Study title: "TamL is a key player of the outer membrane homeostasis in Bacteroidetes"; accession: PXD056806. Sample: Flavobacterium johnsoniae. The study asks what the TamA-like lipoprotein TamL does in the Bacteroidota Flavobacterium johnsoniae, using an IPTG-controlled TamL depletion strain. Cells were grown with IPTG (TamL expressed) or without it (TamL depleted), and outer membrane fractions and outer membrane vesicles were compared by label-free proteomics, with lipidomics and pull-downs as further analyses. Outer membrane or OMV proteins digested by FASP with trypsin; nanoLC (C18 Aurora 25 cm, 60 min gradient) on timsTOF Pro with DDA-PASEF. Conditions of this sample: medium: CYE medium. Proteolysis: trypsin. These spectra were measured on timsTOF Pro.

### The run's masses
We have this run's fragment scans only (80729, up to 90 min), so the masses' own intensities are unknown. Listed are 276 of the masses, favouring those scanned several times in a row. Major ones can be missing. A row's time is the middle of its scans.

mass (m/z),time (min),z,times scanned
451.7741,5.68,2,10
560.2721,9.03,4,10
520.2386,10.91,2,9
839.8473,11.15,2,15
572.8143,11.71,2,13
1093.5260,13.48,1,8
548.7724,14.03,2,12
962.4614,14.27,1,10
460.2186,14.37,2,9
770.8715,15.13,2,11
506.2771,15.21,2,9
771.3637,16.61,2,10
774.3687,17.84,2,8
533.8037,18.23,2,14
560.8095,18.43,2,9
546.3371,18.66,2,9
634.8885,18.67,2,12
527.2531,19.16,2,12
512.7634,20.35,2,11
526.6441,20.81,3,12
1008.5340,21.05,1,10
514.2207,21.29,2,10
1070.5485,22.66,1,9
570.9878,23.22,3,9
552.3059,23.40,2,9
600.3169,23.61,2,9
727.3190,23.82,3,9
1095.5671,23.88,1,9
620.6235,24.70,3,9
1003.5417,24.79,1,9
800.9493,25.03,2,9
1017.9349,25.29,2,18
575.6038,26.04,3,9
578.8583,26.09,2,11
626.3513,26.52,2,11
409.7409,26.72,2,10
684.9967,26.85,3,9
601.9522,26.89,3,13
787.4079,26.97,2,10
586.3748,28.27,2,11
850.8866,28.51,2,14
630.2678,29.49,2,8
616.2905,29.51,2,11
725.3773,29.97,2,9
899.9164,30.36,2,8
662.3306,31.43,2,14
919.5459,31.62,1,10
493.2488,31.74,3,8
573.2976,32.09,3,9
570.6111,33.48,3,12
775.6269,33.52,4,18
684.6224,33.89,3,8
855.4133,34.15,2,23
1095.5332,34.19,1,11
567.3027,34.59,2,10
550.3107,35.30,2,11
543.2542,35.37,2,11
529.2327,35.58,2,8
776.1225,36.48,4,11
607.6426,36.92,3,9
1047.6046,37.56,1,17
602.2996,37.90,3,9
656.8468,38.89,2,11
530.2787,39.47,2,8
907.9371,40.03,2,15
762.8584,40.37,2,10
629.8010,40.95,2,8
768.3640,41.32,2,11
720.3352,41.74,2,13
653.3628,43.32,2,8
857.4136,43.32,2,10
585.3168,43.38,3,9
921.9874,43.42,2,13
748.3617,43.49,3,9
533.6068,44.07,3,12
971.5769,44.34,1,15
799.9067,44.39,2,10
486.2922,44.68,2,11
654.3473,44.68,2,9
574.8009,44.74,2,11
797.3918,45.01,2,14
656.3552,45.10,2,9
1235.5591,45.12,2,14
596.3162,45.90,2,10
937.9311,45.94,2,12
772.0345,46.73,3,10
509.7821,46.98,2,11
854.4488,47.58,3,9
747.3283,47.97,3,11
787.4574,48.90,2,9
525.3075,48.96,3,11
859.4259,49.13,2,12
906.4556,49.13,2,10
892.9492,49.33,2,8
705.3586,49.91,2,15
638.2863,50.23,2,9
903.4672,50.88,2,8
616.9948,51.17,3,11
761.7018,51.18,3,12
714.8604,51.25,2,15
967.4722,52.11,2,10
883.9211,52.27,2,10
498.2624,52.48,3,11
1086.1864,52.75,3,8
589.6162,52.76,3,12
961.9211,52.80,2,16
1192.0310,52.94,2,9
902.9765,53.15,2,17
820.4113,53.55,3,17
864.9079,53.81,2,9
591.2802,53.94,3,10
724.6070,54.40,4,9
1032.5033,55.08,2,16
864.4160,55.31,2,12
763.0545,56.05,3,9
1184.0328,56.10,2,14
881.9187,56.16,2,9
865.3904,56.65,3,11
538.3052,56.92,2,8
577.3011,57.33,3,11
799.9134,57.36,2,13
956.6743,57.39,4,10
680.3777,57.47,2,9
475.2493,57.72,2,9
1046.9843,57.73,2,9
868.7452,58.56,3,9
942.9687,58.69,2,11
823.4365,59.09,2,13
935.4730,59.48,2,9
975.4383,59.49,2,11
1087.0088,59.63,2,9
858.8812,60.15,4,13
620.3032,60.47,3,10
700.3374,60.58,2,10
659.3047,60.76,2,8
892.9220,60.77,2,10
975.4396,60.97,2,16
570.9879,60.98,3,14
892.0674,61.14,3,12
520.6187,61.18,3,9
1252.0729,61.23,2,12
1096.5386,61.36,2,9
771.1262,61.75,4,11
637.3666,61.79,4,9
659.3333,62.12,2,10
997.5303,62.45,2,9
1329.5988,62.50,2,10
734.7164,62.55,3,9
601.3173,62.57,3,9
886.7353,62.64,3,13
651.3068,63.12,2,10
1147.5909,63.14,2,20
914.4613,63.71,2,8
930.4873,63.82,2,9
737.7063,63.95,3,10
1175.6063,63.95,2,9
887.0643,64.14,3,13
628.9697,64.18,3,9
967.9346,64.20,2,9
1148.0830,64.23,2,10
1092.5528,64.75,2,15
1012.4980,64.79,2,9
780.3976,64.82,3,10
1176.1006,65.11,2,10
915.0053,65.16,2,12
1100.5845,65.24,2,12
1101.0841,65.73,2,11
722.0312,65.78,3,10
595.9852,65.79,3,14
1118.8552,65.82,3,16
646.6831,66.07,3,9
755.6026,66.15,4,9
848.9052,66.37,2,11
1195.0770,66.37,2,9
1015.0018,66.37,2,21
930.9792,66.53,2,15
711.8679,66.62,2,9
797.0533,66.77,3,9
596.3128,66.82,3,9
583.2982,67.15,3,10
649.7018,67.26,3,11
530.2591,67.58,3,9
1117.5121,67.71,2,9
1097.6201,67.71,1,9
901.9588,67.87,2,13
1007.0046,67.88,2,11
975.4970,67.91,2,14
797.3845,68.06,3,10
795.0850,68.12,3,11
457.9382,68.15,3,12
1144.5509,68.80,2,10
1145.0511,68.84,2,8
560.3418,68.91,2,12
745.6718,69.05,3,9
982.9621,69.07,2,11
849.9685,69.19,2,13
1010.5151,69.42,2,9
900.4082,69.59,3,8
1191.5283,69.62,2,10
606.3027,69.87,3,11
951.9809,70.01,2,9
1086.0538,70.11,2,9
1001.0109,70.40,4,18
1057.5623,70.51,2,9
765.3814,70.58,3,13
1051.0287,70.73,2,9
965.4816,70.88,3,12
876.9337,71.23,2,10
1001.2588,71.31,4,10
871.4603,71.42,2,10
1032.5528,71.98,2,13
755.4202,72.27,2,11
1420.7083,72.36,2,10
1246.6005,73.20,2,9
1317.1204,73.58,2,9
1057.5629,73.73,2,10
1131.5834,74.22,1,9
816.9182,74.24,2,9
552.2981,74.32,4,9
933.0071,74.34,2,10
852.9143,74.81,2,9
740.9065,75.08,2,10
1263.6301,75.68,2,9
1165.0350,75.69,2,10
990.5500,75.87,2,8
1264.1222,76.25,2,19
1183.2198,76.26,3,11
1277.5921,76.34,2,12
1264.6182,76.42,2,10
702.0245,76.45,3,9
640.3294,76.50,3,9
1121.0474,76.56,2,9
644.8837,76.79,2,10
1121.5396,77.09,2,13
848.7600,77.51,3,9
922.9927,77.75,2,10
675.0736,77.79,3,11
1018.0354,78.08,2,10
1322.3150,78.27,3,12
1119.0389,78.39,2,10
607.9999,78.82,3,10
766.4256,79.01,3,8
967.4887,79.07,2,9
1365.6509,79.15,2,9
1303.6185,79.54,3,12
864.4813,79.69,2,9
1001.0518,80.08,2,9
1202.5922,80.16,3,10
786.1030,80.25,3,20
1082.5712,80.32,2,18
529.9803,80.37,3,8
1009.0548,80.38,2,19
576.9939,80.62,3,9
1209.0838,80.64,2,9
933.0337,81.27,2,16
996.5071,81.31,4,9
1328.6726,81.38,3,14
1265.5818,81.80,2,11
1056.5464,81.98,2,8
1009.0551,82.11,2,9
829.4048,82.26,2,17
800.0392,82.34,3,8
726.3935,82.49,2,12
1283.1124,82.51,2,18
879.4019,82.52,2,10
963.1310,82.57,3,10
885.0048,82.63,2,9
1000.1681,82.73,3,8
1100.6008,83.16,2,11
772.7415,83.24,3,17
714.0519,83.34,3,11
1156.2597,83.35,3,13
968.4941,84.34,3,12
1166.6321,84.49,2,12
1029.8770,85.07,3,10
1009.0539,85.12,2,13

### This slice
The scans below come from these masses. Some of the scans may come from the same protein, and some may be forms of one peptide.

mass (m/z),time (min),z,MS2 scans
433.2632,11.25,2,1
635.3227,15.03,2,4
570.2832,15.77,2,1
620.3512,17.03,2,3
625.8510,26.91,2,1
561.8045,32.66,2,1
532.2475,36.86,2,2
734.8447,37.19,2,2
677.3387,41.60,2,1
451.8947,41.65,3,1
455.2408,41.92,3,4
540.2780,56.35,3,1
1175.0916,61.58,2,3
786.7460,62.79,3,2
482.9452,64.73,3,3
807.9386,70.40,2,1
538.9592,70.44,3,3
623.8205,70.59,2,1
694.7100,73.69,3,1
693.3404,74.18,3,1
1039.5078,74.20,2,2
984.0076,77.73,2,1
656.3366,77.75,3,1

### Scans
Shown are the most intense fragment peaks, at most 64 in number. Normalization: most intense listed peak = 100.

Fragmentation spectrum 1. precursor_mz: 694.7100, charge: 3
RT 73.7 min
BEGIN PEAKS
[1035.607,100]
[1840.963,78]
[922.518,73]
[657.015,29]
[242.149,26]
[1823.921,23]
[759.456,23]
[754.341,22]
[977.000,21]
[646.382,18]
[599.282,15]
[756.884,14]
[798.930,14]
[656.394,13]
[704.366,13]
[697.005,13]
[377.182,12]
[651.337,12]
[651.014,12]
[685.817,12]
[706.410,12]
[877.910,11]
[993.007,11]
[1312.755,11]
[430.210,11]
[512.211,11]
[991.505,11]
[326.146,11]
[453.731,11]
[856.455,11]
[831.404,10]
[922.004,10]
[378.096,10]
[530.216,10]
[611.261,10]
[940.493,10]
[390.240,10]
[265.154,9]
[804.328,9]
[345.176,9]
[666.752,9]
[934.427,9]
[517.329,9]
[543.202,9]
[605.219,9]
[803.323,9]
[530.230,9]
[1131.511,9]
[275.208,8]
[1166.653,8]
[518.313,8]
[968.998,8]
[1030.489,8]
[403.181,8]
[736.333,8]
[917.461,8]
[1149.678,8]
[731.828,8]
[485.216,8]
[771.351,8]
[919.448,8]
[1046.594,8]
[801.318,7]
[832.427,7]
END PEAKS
Ions assigned: 275.208 y(2); 517.329 y(4); 646.382 y(5); 759.456 y(6); 922.518 y(7); 1035.607 y(8); 518.313 y(8)++; 656.394 y(10)++; 1840.963 y(15); 657.015 y(16)+++; 242.149 b(2); 771.351 b(7); 934.427 b(8); 1823.921 y(15)-NH3; 754.341 b(7)-NH3; 1030.489 b(9)-NH3; 390.240 YLI internal
Proposed sequence: LQNDNSVYLIYLEELKK
Certainty: 99%

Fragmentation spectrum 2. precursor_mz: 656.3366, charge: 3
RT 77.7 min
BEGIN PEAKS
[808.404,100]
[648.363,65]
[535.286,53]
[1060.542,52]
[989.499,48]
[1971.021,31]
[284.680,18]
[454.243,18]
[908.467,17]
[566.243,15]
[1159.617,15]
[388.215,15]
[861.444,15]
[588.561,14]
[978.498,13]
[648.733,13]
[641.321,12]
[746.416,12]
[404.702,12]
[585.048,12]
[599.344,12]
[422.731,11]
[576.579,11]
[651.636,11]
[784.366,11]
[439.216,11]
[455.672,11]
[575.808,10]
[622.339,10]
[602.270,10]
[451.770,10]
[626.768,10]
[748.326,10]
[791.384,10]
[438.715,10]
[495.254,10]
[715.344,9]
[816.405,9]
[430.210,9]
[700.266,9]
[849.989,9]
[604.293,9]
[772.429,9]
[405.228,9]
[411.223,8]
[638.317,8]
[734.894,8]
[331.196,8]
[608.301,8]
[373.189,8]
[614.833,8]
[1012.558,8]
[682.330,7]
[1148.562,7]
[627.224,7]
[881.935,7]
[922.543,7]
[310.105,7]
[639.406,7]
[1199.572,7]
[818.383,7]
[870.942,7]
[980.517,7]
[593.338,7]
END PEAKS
Ions assigned: 331.196 y(3); 388.215 y(4); 535.286 y(5); 648.363 y(6); 808.404 y(7); 404.702 y(7)++; 454.243 y(8)++; 978.498 y(9); 746.416 b(7); 861.444 b(8); 989.499 b(9); 495.254 b(9)++; 1060.542 b(10); 1159.617 b(11); 791.384 y(7)-NH3; 373.189 VC(+57.02)L internal
Proposed sequence: DLGPHIIDQAVC(+57.02)LFGSPK
Certainty: 99%

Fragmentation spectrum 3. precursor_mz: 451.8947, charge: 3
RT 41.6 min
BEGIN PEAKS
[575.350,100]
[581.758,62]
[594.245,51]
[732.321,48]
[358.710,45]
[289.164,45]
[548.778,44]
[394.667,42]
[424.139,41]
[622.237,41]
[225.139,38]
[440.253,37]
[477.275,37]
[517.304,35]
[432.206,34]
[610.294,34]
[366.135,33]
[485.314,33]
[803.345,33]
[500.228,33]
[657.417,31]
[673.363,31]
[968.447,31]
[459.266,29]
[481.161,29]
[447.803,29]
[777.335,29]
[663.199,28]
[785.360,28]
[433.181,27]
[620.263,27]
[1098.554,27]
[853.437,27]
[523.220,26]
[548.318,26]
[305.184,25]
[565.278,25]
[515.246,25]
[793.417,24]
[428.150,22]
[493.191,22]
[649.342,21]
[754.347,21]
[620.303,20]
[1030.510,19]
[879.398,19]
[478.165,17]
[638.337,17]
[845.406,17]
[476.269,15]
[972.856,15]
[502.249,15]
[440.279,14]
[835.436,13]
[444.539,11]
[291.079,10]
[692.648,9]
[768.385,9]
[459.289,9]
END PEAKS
Ions assigned: 476.269 y(4); 575.350 y(5); 853.437 y(7); 968.447 y(8); 548.778 y(9)++; 835.436 y(7)-H2O
Proposed sequence: AWKDYDVELSK
Certainty: 90%

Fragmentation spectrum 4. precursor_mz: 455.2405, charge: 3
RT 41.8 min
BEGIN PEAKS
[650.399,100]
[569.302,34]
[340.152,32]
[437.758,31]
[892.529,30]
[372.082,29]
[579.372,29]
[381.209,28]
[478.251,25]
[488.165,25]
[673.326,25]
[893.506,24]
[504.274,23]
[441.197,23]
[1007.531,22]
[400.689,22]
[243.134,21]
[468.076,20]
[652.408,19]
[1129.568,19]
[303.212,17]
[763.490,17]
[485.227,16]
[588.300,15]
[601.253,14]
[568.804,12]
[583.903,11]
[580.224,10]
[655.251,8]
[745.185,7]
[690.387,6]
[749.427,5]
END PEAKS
Ions assigned: 303.212 y(2); 579.372 y(4); 650.399 y(5); 763.490 y(6); 892.529 y(7); 504.274 y(8)++; 568.804 y(9)++; 601.253 b(5); 437.758 y(7)-H2O++; 340.152 b(3)-NH3; 243.134 EI internal; 488.165 NEDE internal
Proposed sequence: INEDEIAYLKR
Certainty: 90%

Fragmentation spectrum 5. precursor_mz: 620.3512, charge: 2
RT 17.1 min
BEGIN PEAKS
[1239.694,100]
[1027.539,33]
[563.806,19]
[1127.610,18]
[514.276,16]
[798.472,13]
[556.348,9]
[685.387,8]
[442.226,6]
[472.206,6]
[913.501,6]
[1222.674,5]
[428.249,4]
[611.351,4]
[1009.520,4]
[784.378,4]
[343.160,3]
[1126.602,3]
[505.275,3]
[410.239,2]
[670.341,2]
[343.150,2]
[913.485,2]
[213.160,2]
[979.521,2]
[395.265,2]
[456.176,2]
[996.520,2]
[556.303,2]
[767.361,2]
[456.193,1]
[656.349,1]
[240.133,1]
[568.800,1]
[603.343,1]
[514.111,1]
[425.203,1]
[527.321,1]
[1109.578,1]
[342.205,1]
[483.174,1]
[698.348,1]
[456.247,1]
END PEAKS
Ions assigned: 428.249 y(4); 556.348 y(5); 685.387 y(6); 798.472 y(7); 913.501 y(8); 1027.539 y(9); 514.276 y(9)++; 1126.602 y(10); 563.806 y(10)++; 213.160 b(2); 442.226 b(4); 996.520 b(9); 410.239 y(4)-H2O; 1009.520 y(9)-H2O; 505.275 y(9)-H2O++; 1109.578 y(10)-NH3; 425.203 b(4)-NH3; 979.521 b(9)-NH3; 611.351 precursor-H2O++; 1239.694 precursor; 343.160 NDL internal; 472.206 NDLE internal
Proposed sequence: IVNDLEKPSPK
Certainty: 99%

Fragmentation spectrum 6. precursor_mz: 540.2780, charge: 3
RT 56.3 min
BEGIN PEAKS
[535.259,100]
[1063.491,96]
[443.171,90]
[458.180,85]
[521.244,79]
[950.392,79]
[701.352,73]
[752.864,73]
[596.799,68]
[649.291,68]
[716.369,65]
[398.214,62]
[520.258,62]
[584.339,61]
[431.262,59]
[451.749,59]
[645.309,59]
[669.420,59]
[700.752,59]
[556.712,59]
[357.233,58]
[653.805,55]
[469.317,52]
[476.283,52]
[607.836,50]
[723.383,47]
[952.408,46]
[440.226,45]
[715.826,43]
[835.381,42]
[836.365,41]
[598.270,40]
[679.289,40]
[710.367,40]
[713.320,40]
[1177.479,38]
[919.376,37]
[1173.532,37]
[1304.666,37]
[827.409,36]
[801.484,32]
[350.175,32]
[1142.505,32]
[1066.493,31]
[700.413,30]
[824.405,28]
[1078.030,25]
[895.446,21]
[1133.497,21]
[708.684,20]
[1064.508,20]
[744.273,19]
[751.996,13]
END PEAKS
Ions assigned: 535.259 y(4); 649.291 y(5); 835.381 y(6); 950.392 y(7); 1063.491 y(8); 669.420 b(6); 701.352 y(11)-NH3++
Proposed sequence: SIINKIDWNC(+57.02)EVK
Certainty: 90%

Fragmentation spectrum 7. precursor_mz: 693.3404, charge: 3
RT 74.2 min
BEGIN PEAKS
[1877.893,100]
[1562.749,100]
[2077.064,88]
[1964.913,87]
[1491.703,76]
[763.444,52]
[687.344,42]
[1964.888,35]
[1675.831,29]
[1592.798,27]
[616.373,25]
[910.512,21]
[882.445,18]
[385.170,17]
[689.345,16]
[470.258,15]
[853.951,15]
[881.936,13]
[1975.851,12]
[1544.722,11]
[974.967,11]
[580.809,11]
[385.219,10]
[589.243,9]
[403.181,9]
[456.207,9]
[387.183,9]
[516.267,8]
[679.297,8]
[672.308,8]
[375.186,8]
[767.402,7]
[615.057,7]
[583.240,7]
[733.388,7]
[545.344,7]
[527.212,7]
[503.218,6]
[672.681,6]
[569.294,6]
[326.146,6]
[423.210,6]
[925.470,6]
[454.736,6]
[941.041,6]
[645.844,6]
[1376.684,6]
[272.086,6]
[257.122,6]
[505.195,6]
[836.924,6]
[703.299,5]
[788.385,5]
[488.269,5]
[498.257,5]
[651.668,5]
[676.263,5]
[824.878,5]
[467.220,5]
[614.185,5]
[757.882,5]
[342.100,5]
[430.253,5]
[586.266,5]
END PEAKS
Ions assigned: 545.344 y(4); 616.373 y(5); 763.444 y(6); 910.512 y(7); 580.809 y(9)++; 1376.684 y(11); 1491.703 y(12); 1562.749 y(13); 1675.831 y(14); 881.936 y(15)++; 1877.893 y(16); 1964.913 y(17); 403.181 b(4); 516.267 b(5); 1544.722 y(13)-H2O; 385.170 b(4)-H2O; 498.257 b(5)-H2O; 569.294 b(6)-H2O; 375.186 a(4); 488.269 a(5); 687.344 precursor-H2O+++; 527.212 ESYF internal; 882.445 y(15)++ isotope
Proposed sequence: LSDSLADSESYFFAEIKR
Certainty: 99%

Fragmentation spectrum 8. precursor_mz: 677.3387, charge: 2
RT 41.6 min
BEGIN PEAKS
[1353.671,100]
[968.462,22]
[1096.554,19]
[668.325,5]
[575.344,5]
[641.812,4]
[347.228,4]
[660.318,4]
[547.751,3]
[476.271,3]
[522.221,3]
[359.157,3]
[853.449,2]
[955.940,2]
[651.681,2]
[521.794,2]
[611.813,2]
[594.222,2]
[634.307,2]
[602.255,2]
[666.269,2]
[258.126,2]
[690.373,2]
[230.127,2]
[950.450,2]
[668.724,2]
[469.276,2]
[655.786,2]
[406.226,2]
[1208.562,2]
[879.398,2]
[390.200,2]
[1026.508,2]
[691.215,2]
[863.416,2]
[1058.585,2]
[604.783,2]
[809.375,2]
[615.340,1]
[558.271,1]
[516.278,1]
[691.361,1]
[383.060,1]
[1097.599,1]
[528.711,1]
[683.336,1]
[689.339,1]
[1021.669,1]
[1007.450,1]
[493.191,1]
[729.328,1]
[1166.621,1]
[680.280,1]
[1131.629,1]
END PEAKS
Same neutral mass as scan 3, in a different charge state and at about the same time. The peaks in common include scan 3's y(4), y(5) and y(8).
Ions assigned: 347.228 y(3); 476.271 y(4); 575.344 y(5); 690.373 y(6); 968.462 y(8); 1096.554 y(9); 641.812 y(10)++; 258.126 b(2); 1007.450 b(8); 950.450 y(8)-H2O; 230.127 a(2); 668.325 precursor-H2O++; 1353.671 precursor; 493.191 DYDV internal; 522.221 KDYD internal
Proposed sequence: AWKDYDVELSK
Certainty: 99%

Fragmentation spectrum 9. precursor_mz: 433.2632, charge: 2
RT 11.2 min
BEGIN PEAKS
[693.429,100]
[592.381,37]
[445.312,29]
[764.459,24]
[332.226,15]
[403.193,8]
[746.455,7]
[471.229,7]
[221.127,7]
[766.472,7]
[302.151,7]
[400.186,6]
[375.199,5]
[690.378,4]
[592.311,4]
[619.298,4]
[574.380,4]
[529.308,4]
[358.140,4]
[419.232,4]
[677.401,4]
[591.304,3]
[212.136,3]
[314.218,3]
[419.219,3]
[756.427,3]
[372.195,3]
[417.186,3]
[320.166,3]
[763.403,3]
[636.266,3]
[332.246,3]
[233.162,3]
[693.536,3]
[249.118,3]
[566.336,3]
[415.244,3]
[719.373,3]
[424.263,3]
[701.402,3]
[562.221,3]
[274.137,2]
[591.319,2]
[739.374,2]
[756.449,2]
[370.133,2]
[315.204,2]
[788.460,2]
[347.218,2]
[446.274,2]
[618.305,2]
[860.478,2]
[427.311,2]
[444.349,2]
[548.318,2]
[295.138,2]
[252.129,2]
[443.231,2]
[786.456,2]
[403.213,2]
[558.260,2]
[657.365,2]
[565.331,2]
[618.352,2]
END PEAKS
Ions assigned: 332.226 y(3); 445.312 y(4); 592.381 y(5); 693.429 y(6); 347.218 y(6)++; 764.459 y(7); 274.137 b(3); 591.319 b(6); 314.218 y(3)-H2O; 315.204 y(3)-NH3; 746.455 y(7)-H2O; 403.193 b(4)-H2O; 701.402 b(7)-H2O; 424.263 precursor-H2O++; 446.274 FIGK internal
Proposed sequence: TATFIGKK
Certainty: 99%

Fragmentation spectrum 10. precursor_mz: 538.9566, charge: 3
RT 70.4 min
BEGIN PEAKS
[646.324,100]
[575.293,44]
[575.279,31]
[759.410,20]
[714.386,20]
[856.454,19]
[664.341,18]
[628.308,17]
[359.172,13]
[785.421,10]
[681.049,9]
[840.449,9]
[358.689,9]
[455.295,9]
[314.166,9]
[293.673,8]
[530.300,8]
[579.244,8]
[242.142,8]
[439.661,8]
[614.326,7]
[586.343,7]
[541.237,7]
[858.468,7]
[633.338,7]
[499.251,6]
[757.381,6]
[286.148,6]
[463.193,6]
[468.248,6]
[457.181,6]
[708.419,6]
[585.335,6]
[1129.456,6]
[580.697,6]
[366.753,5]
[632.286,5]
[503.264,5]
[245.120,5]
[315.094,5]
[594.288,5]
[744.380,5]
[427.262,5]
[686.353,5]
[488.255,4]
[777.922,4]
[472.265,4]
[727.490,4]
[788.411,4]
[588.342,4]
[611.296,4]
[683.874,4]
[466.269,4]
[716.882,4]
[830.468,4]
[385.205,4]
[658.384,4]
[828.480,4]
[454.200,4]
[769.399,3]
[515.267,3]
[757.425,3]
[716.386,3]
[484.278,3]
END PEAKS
Ions assigned: 488.255 y(4); 575.293 y(5); 646.324 y(6); 759.410 y(7); 359.172 b(3); 472.265 b(4); 585.335 b(5); 714.386 b(6); 785.421 b(7); 856.454 b(8); 286.148 y(2)-NH3; 628.308 y(6)-H2O; 683.874 y(13)-H2O++; 757.425 a(7); 385.205 IEAA internal; 484.278 QIIE internal
Proposed sequence: VMQIIEAAIASNAQR
Certainty: 99%

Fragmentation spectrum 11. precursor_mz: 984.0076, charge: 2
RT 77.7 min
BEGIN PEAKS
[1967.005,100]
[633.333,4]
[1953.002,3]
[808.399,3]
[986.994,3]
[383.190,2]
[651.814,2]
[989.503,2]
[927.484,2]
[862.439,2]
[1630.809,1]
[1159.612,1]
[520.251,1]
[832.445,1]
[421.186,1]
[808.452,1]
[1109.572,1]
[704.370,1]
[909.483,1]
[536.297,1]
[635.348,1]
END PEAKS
Same neutral mass as scan 2, in a different charge state and at about the same time. Shared peaks include scan 2's b(9), b(11) and y(7).
Ions assigned: 808.399 y(7); 383.190 b(4); 520.251 b(5); 633.333 b(6); 989.503 b(9); 1159.612 b(11); 651.814 b(12)-NH3++; 1967.005 precursor
Proposed sequence: DLGPHIIDQAVC(+57.02)LFGSPK
Certainty: 90%

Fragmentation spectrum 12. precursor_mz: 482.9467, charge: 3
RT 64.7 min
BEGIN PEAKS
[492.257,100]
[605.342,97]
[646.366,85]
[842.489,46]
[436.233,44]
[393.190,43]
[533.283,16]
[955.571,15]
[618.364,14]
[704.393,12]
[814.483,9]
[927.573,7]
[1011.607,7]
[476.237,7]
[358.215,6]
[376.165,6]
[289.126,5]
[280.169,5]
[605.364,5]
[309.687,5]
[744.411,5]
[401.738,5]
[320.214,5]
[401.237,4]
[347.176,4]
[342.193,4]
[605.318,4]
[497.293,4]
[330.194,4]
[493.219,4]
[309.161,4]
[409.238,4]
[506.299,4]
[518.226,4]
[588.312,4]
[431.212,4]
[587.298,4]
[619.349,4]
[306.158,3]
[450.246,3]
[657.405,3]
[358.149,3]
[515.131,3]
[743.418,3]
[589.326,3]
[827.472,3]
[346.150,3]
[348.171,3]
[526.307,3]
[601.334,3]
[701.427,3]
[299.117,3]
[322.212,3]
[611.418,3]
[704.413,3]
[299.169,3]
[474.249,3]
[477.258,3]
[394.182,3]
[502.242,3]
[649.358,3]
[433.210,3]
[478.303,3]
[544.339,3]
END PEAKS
Ions assigned: 306.158 y(2); 393.190 y(3); 492.257 y(4); 605.342 y(5); 704.413 y(6); 401.237 y(7)++; 1011.607 y(9); 506.299 y(9)++; 299.169 b(3); 436.233 b(4); 533.283 b(5); 646.366 b(6); 743.418 b(7); 842.489 b(8); 955.571 b(9); 376.165 y(3)-NH3; 474.249 y(4)-H2O; 588.312 y(5)-NH3; 497.293 y(9)-H2O++; 927.573 a(9); 401.738 y(7)++ isotope
Proposed sequence: ANIHPLPVLVSMR
Certainty: 99%

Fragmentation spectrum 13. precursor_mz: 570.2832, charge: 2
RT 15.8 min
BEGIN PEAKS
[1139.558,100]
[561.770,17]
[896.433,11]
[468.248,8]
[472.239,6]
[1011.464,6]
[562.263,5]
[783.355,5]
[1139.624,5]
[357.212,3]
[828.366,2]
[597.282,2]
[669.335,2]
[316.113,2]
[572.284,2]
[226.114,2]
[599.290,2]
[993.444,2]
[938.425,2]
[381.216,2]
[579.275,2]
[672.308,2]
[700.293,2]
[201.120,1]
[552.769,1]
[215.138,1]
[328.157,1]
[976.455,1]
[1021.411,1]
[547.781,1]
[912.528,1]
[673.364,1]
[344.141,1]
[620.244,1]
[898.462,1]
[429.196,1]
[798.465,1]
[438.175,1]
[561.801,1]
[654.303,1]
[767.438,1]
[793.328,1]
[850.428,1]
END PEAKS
Ions assigned: 381.216 y(3); 468.248 y(4); 597.282 y(5); 783.355 y(7); 896.433 y(8); 1011.464 y(9); 357.212 b(3); 472.239 b(4); 672.308 b(6); 993.444 b(9); 579.275 y(5)-H2O; 226.114 b(2)-H2O; 654.303 b(6)-H2O; 828.366 b(8)-H2O; 561.770 precursor-NH3++; 1139.558 precursor; 316.113 DAE internal; 429.196 IDAE internal
Proposed sequence: KDIDAESSFK
Certainty: 99%

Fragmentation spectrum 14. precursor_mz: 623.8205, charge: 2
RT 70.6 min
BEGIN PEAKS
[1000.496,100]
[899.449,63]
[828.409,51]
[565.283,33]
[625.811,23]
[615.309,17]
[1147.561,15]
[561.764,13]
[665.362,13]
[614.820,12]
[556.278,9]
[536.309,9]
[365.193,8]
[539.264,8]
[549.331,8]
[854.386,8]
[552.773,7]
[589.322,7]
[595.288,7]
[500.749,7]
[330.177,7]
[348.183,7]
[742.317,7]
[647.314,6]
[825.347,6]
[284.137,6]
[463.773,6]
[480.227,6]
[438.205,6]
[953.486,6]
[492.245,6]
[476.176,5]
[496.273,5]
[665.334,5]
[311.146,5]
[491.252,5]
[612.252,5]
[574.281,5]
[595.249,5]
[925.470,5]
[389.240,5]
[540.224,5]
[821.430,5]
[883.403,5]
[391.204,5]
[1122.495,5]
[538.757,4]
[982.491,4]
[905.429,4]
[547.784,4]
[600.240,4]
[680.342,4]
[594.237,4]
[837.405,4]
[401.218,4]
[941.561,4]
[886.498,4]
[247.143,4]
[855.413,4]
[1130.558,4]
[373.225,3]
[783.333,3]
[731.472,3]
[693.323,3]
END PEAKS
Ions assigned: 389.240 y(3); 536.309 y(4); 665.362 y(5); 828.409 y(6); 899.449 y(7); 1000.496 y(8); 500.749 y(8)++; 1147.561 y(9); 574.281 y(9)++; 247.143 b(2); 982.491 y(8)-H2O; 492.245 y(8)-NH3++; 1130.558 y(9)-NH3; 565.283 y(9)-H2O++; 330.177 b(3)-H2O; 401.218 b(4)-H2O; 693.323 b(6)-H2O; 953.486 b(8)-H2O; 614.820 precursor-H2O++; 615.309 precursor-NH3++
Proposed sequence: VFTAYEFLEK
Certainty: 99%

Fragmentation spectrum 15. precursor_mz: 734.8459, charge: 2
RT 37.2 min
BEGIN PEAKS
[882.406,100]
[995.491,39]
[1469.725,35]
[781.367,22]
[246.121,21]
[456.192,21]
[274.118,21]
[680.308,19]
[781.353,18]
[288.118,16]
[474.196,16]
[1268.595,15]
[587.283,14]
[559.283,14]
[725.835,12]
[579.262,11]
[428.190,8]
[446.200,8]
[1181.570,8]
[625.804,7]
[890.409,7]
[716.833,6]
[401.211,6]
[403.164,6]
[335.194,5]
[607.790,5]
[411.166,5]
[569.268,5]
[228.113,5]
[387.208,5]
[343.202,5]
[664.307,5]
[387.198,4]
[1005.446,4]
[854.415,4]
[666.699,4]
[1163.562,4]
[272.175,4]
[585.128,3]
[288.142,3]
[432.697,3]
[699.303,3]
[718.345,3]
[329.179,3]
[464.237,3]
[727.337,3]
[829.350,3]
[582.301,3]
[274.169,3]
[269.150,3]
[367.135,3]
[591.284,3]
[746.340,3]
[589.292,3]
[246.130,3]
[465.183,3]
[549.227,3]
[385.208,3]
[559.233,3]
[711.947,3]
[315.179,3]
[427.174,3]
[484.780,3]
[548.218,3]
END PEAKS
Ions assigned: 335.194 y(3); 464.237 y(4); 579.262 y(5); 680.308 y(6); 781.353 y(7); 882.406 y(8); 995.491 y(9); 1181.570 y(10); 591.284 y(10)++; 1268.595 y(11); 288.118 b(3); 474.196 b(4); 587.283 b(5); 890.409 b(8); 1005.446 b(9); 432.697 y(8)-H2O++; 1163.562 y(10)-H2O; 625.804 y(11)-H2O++; 456.192 b(4)-H2O; 569.268 b(5)-H2O; 446.200 a(4); 559.283 a(5); 725.835 precursor-H2O++; 246.121 SW-CO internal; 274.118 SW internal
Proposed sequence: AESWITTTDETSK
Certainty: 99%

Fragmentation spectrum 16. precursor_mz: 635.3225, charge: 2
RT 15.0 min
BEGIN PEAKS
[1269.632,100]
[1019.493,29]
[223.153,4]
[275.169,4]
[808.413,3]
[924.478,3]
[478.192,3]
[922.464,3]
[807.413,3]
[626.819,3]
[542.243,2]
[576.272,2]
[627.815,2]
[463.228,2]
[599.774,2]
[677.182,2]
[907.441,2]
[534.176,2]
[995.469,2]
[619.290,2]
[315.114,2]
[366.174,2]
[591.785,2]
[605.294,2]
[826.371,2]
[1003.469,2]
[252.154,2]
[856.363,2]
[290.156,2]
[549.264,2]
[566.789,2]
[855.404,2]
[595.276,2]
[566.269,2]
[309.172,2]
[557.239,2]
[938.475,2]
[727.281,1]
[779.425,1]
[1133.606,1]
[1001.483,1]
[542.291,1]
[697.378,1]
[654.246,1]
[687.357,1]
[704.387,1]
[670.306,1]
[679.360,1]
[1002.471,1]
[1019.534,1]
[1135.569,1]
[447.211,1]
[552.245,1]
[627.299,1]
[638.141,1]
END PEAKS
Ions assigned: 275.169 y(2); 463.228 y(4); 704.387 y(6); 1019.493 y(10); 566.789 y(11)++; 566.269 b(6); 679.360 b(7); 807.413 b(8); 995.469 b(10); 687.357 y(6)-NH3; 1001.483 y(10)-H2O; 1002.471 y(10)-NH3; 290.156 b(3)-H2O; 223.153 a(2); 626.819 precursor-NH3++; 1269.632 precursor
Proposed sequence: HIGGSNLQMGQK
Certainty: 99%

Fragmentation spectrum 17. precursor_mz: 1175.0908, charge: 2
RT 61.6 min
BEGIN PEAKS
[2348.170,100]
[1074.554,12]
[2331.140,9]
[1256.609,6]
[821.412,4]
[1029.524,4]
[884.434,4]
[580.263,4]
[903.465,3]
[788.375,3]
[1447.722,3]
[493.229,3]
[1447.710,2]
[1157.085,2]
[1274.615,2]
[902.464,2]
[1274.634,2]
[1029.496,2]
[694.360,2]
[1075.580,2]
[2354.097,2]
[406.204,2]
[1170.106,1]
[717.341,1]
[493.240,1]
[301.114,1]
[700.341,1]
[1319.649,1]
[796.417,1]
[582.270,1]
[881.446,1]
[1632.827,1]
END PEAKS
Ions assigned: none
Proposed sequence: no peptide assigned
Seems to contain ions of: NTTSALEAIQGSTPGVQISSSSGR/2 at m/z 1174.58, with 406.204 y(4); 493.240 y(5); 717.341 b(7); 788.375 b(8); 821.412 y(8); 1029.524 b(10); 1074.554 y(11); 1274.615 b(13); 1319.649 y(14); 1447.710 y(15)

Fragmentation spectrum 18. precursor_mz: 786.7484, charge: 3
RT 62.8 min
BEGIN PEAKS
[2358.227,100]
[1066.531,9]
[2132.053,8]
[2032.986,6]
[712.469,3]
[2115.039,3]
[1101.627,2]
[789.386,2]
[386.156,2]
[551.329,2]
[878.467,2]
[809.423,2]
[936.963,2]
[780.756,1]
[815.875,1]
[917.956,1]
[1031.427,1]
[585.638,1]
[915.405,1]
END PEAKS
Ions assigned: 712.469 y(6); 1101.627 y(9); 809.423 y(13)++; 2032.986 y(16); 2132.053 y(17); 1066.531 y(17)++; 2115.039 y(17)-NH3; 2358.227 precursor
Proposed sequence: IIVYDHNC(+57.02)NKPEYPLTILR
Certainty: 90%

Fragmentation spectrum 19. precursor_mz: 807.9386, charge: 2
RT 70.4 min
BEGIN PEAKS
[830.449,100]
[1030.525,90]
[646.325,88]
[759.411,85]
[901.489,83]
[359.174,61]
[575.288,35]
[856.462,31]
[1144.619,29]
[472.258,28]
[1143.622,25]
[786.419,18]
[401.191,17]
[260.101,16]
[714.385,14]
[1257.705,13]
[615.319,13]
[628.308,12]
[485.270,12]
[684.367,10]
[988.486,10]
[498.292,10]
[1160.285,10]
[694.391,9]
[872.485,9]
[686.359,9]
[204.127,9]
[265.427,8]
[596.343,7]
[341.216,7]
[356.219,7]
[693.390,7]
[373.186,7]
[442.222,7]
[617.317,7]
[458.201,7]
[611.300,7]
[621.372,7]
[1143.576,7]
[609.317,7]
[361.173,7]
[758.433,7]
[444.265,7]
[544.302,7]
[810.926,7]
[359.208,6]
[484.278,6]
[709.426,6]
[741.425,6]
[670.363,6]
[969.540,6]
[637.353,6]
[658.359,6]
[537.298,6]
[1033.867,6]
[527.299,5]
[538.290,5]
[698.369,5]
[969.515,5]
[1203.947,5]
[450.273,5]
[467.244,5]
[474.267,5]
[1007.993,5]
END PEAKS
Same neutral mass as scan 10, at another charge and at about the same time. Shared peaks include scan 10's b(3), b(4), b(6), b(8), y(5), y(6) and y(7).
Ions assigned: 575.288 y(5); 646.325 y(6); 759.411 y(7); 830.449 y(8); 901.489 y(9); 1030.525 y(10); 1143.622 y(11); 359.174 b(3); 472.258 b(4); 714.385 b(6); 856.462 b(8); 969.540 b(9); 628.308 y(6)-H2O; 684.367 y(13)-NH3++; 444.265 a(4); 356.219 IIE internal; 484.278 QIIE internal; 1144.619 y(11) isotope
Proposed sequence: VMQIIEAAIASNAQR
Certainty: 99%

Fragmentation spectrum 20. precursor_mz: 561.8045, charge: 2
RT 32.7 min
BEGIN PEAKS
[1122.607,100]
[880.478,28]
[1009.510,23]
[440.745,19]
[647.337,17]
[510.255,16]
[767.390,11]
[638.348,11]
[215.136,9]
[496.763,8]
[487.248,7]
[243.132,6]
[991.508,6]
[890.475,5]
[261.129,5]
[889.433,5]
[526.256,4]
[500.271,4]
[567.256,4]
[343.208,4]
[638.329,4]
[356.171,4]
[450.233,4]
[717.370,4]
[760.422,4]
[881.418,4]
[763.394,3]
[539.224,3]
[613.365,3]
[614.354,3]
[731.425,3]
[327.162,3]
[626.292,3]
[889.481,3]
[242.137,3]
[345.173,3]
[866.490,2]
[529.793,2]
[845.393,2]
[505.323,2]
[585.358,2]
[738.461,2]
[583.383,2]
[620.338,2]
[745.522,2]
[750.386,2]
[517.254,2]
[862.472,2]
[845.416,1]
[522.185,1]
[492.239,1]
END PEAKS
Ions assigned: 510.255 y(4); 638.348 y(5); 767.390 y(6); 880.478 y(7); 440.745 y(7)++; 1009.510 y(8); 243.132 b(2); 613.365 b(5); 760.422 b(6); 889.481 b(7); 345.173 y(3)-H2O; 492.239 y(4)-H2O; 620.338 y(5)-H2O; 862.472 y(7)-H2O; 991.508 y(8)-H2O; 215.136 a(2); 585.358 a(5); 1122.607 precursor; 500.271 ELEK internal
Proposed sequence: IELEKFESK
Certainty: 99%

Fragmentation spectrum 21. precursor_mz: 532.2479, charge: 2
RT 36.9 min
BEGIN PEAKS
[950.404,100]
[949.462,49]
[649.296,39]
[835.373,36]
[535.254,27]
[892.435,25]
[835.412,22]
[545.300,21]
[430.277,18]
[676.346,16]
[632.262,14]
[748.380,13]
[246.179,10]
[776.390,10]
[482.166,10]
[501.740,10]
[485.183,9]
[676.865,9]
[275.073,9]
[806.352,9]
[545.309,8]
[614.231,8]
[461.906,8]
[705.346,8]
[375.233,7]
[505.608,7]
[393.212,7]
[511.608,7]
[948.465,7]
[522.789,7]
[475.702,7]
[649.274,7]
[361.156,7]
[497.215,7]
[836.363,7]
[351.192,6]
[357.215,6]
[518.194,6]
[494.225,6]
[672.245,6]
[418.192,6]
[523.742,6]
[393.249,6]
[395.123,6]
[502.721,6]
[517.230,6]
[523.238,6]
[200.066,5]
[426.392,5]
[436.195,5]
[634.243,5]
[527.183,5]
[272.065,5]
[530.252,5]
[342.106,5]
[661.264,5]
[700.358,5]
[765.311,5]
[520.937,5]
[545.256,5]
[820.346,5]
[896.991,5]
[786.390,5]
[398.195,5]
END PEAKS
Compared with scan 6, the neutral mass is about 555.33 Da lighter. The peaks in common include that scan's y(4), y(5), y(6) and y(7).
Ions assigned: 246.179 y(2); 535.254 y(4); 649.296 y(5); 835.373 y(6); 418.192 y(6)++; 950.404 y(7); 475.702 y(7)++; 357.215 y(3)-H2O; 632.262 y(5)-NH3; 672.245 b(5)-NH3; 523.238 precursor-H2O++; 523.742 precursor-NH3++
Proposed sequence: IDWNC(+57.02)EVK
Certainty: 99%

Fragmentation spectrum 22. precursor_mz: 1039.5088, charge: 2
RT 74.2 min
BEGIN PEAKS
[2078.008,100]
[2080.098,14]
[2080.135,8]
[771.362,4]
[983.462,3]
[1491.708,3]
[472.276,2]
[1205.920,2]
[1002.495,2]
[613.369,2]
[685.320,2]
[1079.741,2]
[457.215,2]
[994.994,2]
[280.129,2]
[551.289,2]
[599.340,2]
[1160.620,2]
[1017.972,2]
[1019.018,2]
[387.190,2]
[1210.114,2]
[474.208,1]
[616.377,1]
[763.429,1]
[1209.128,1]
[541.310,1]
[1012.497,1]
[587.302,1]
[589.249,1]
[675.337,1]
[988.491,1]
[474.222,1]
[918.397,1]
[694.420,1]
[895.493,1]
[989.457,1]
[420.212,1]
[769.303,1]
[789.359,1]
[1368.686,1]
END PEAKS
Ions assigned: 616.377 y(5); 1160.620 y(9); 1491.708 y(12); 587.302 b(6); 789.359 b(8); 918.397 b(9); 2078.008 precursor
Proposed sequence: LSDSLADSESYFFAEIKR
Certainty: 60%

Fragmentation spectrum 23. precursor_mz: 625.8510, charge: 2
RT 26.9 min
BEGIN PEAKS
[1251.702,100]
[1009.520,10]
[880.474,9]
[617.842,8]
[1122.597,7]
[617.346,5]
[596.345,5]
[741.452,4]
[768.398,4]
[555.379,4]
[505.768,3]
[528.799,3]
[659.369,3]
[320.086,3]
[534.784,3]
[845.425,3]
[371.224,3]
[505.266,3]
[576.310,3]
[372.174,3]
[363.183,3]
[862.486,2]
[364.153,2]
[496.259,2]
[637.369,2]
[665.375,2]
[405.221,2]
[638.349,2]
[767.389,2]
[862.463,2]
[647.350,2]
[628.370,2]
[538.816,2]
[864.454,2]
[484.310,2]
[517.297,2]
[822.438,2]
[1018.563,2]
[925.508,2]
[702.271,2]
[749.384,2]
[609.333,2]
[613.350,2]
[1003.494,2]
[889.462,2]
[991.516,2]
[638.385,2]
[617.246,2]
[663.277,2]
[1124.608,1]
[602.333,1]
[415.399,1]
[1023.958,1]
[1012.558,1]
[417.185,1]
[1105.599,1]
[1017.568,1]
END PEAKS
Compared with scan 20, the neutral mass is about 128.09 Da heavier. Recurring here: scan 20's y(5), y(6), y(7) and y(8). Shifted by that mass: scan 20's b(2) to 371.224 (b(3) here), b(5) to 741.452 (b(6) here), b(7) to 1017.568 (b(8) here).
Ions assigned: 363.183 y(3); 638.349 y(5); 767.389 y(6); 880.474 y(7); 1009.520 y(8); 505.266 y(8)++; 1122.597 y(9); 371.224 b(3); 484.310 b(4); 613.350 b(5); 741.452 b(6); 1017.568 b(8); 749.384 y(6)-H2O; 862.463 y(7)-H2O; 991.516 y(8)-H2O; 496.259 y(8)-H2O++; 1105.599 y(9)-NH3; 617.346 precursor-NH3++; 372.174 ELE internal; 505.768 y(8)++ isotope
Proposed sequence: KIELEKFESK
Certainty: 99%

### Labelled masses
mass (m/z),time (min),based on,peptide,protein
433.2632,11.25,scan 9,TATFIGKK,DNA mismatch repair protein MutS domain protein (A5FGE2)
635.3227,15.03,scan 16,HIGGSNLQMGQK,Nucleotide-diphospho-sugar transferase (A5FGX6)
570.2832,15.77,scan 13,KDIDAESSFK,Nucleotide-diphospho-sugar transferase (A5FGX6)
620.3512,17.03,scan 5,IVNDLEKPSPK,alcohol dehydrogenase (A0A1M5TUD4)
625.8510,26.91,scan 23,KIELEKFESK,DNA mismatch repair protein MutS domain protein (A5FGE2)
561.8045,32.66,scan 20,IELEKFESK,DNA mismatch repair protein MutS domain protein (A5FGE2)
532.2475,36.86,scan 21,IDWNC(+57.02)EVK,Nucleotide-diphospho-sugar transferase (A5FGX6)
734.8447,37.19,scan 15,AESWITTTDETSK,Glucosylceramidase (A0A1M5GEC4)
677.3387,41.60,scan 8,AWKDYDVELSK,Nucleotide-diphospho-sugar transferase (A5FGX6)
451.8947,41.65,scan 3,AWKDYDVELSK,Nucleotide-diphospho-sugar transferase (A5FGX6)
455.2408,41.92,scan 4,INEDEIAYLKR,DNA mismatch repair protein MutS domain protein (A5FGE2)
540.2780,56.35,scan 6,SIINKIDWNC(+57.02)EVK,Nucleotide-diphospho-sugar transferase (A5FGX6)
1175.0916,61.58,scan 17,unassigned,-
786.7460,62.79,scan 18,IIVYDHNC(+57.02)NKPEYPLTILR,Glucosylceramidase (A0A1M5GEC4)
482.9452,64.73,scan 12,ANIHPLPVLVSMR,DNA mismatch repair protein MutS domain protein (A5FGE2)
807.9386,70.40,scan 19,VMQIIEAAIASNAQR,Oxidoreductase domain protein (A5FKS2)
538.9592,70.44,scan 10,VMQIIEAAIASNAQR,Oxidoreductase domain protein (A5FKS2)
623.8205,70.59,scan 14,VFTAYEFLEK,"Transporter, SSS family (A0A1M5SIZ8)"
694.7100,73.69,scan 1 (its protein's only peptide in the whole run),LQNDNSVYLIYLEELKK,Transcriptional regulator (A5FGV1) (rests on one peptide)
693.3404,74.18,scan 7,LSDSLADSESYFFAEIKR,DNA mismatch repair protein MutS domain protein (A5FGE2)
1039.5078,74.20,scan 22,LSDSLADSESYFFAEIKR (uncertain),"DNA mismatch repair protein MutS domain protein (A5FGE2), if the peptide is right"
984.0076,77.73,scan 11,DLGPHIIDQAVC(+57.02)LFGSPK,Oxidoreductase domain protein (A5FKS2)
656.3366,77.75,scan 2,DLGPHIIDQAVC(+57.02)LFGSPK,Oxidoreductase domain protein (A5FKS2)

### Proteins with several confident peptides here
- Scans 2, 10, 11 and 19: 2 peptides of Oxidoreductase domain protein (Fjoh_1166, A5FKS2). These scans cover residues 175-192 and 327-341 of its 346 residues.
- Scans 3, 6, 8, 13, 16 and 21: 5 peptides of Nucleotide-diphospho-sugar transferase (Fjoh_2514, A5FGX6). These scans cover residues 59-71, 131-142, 165-175 and 177-186 of its 308 residues.
- Scans 4, 7, 9, 12, 20 and 23: 6 peptides of DNA mismatch repair protein MutS domain protein (Fjoh_2709, A5FGE2). These scans cover residues 85-95, 132-139, 277-286 and 453-483 of its 590 residues. Scan 22 may belong here too.
- Scans 15 and 18: 2 peptides of Glucosylceramidase (SAMN05444388_101367, A0A1M5GEC4). These scans cover residues 23-35 and 258-276 of its 461 residues.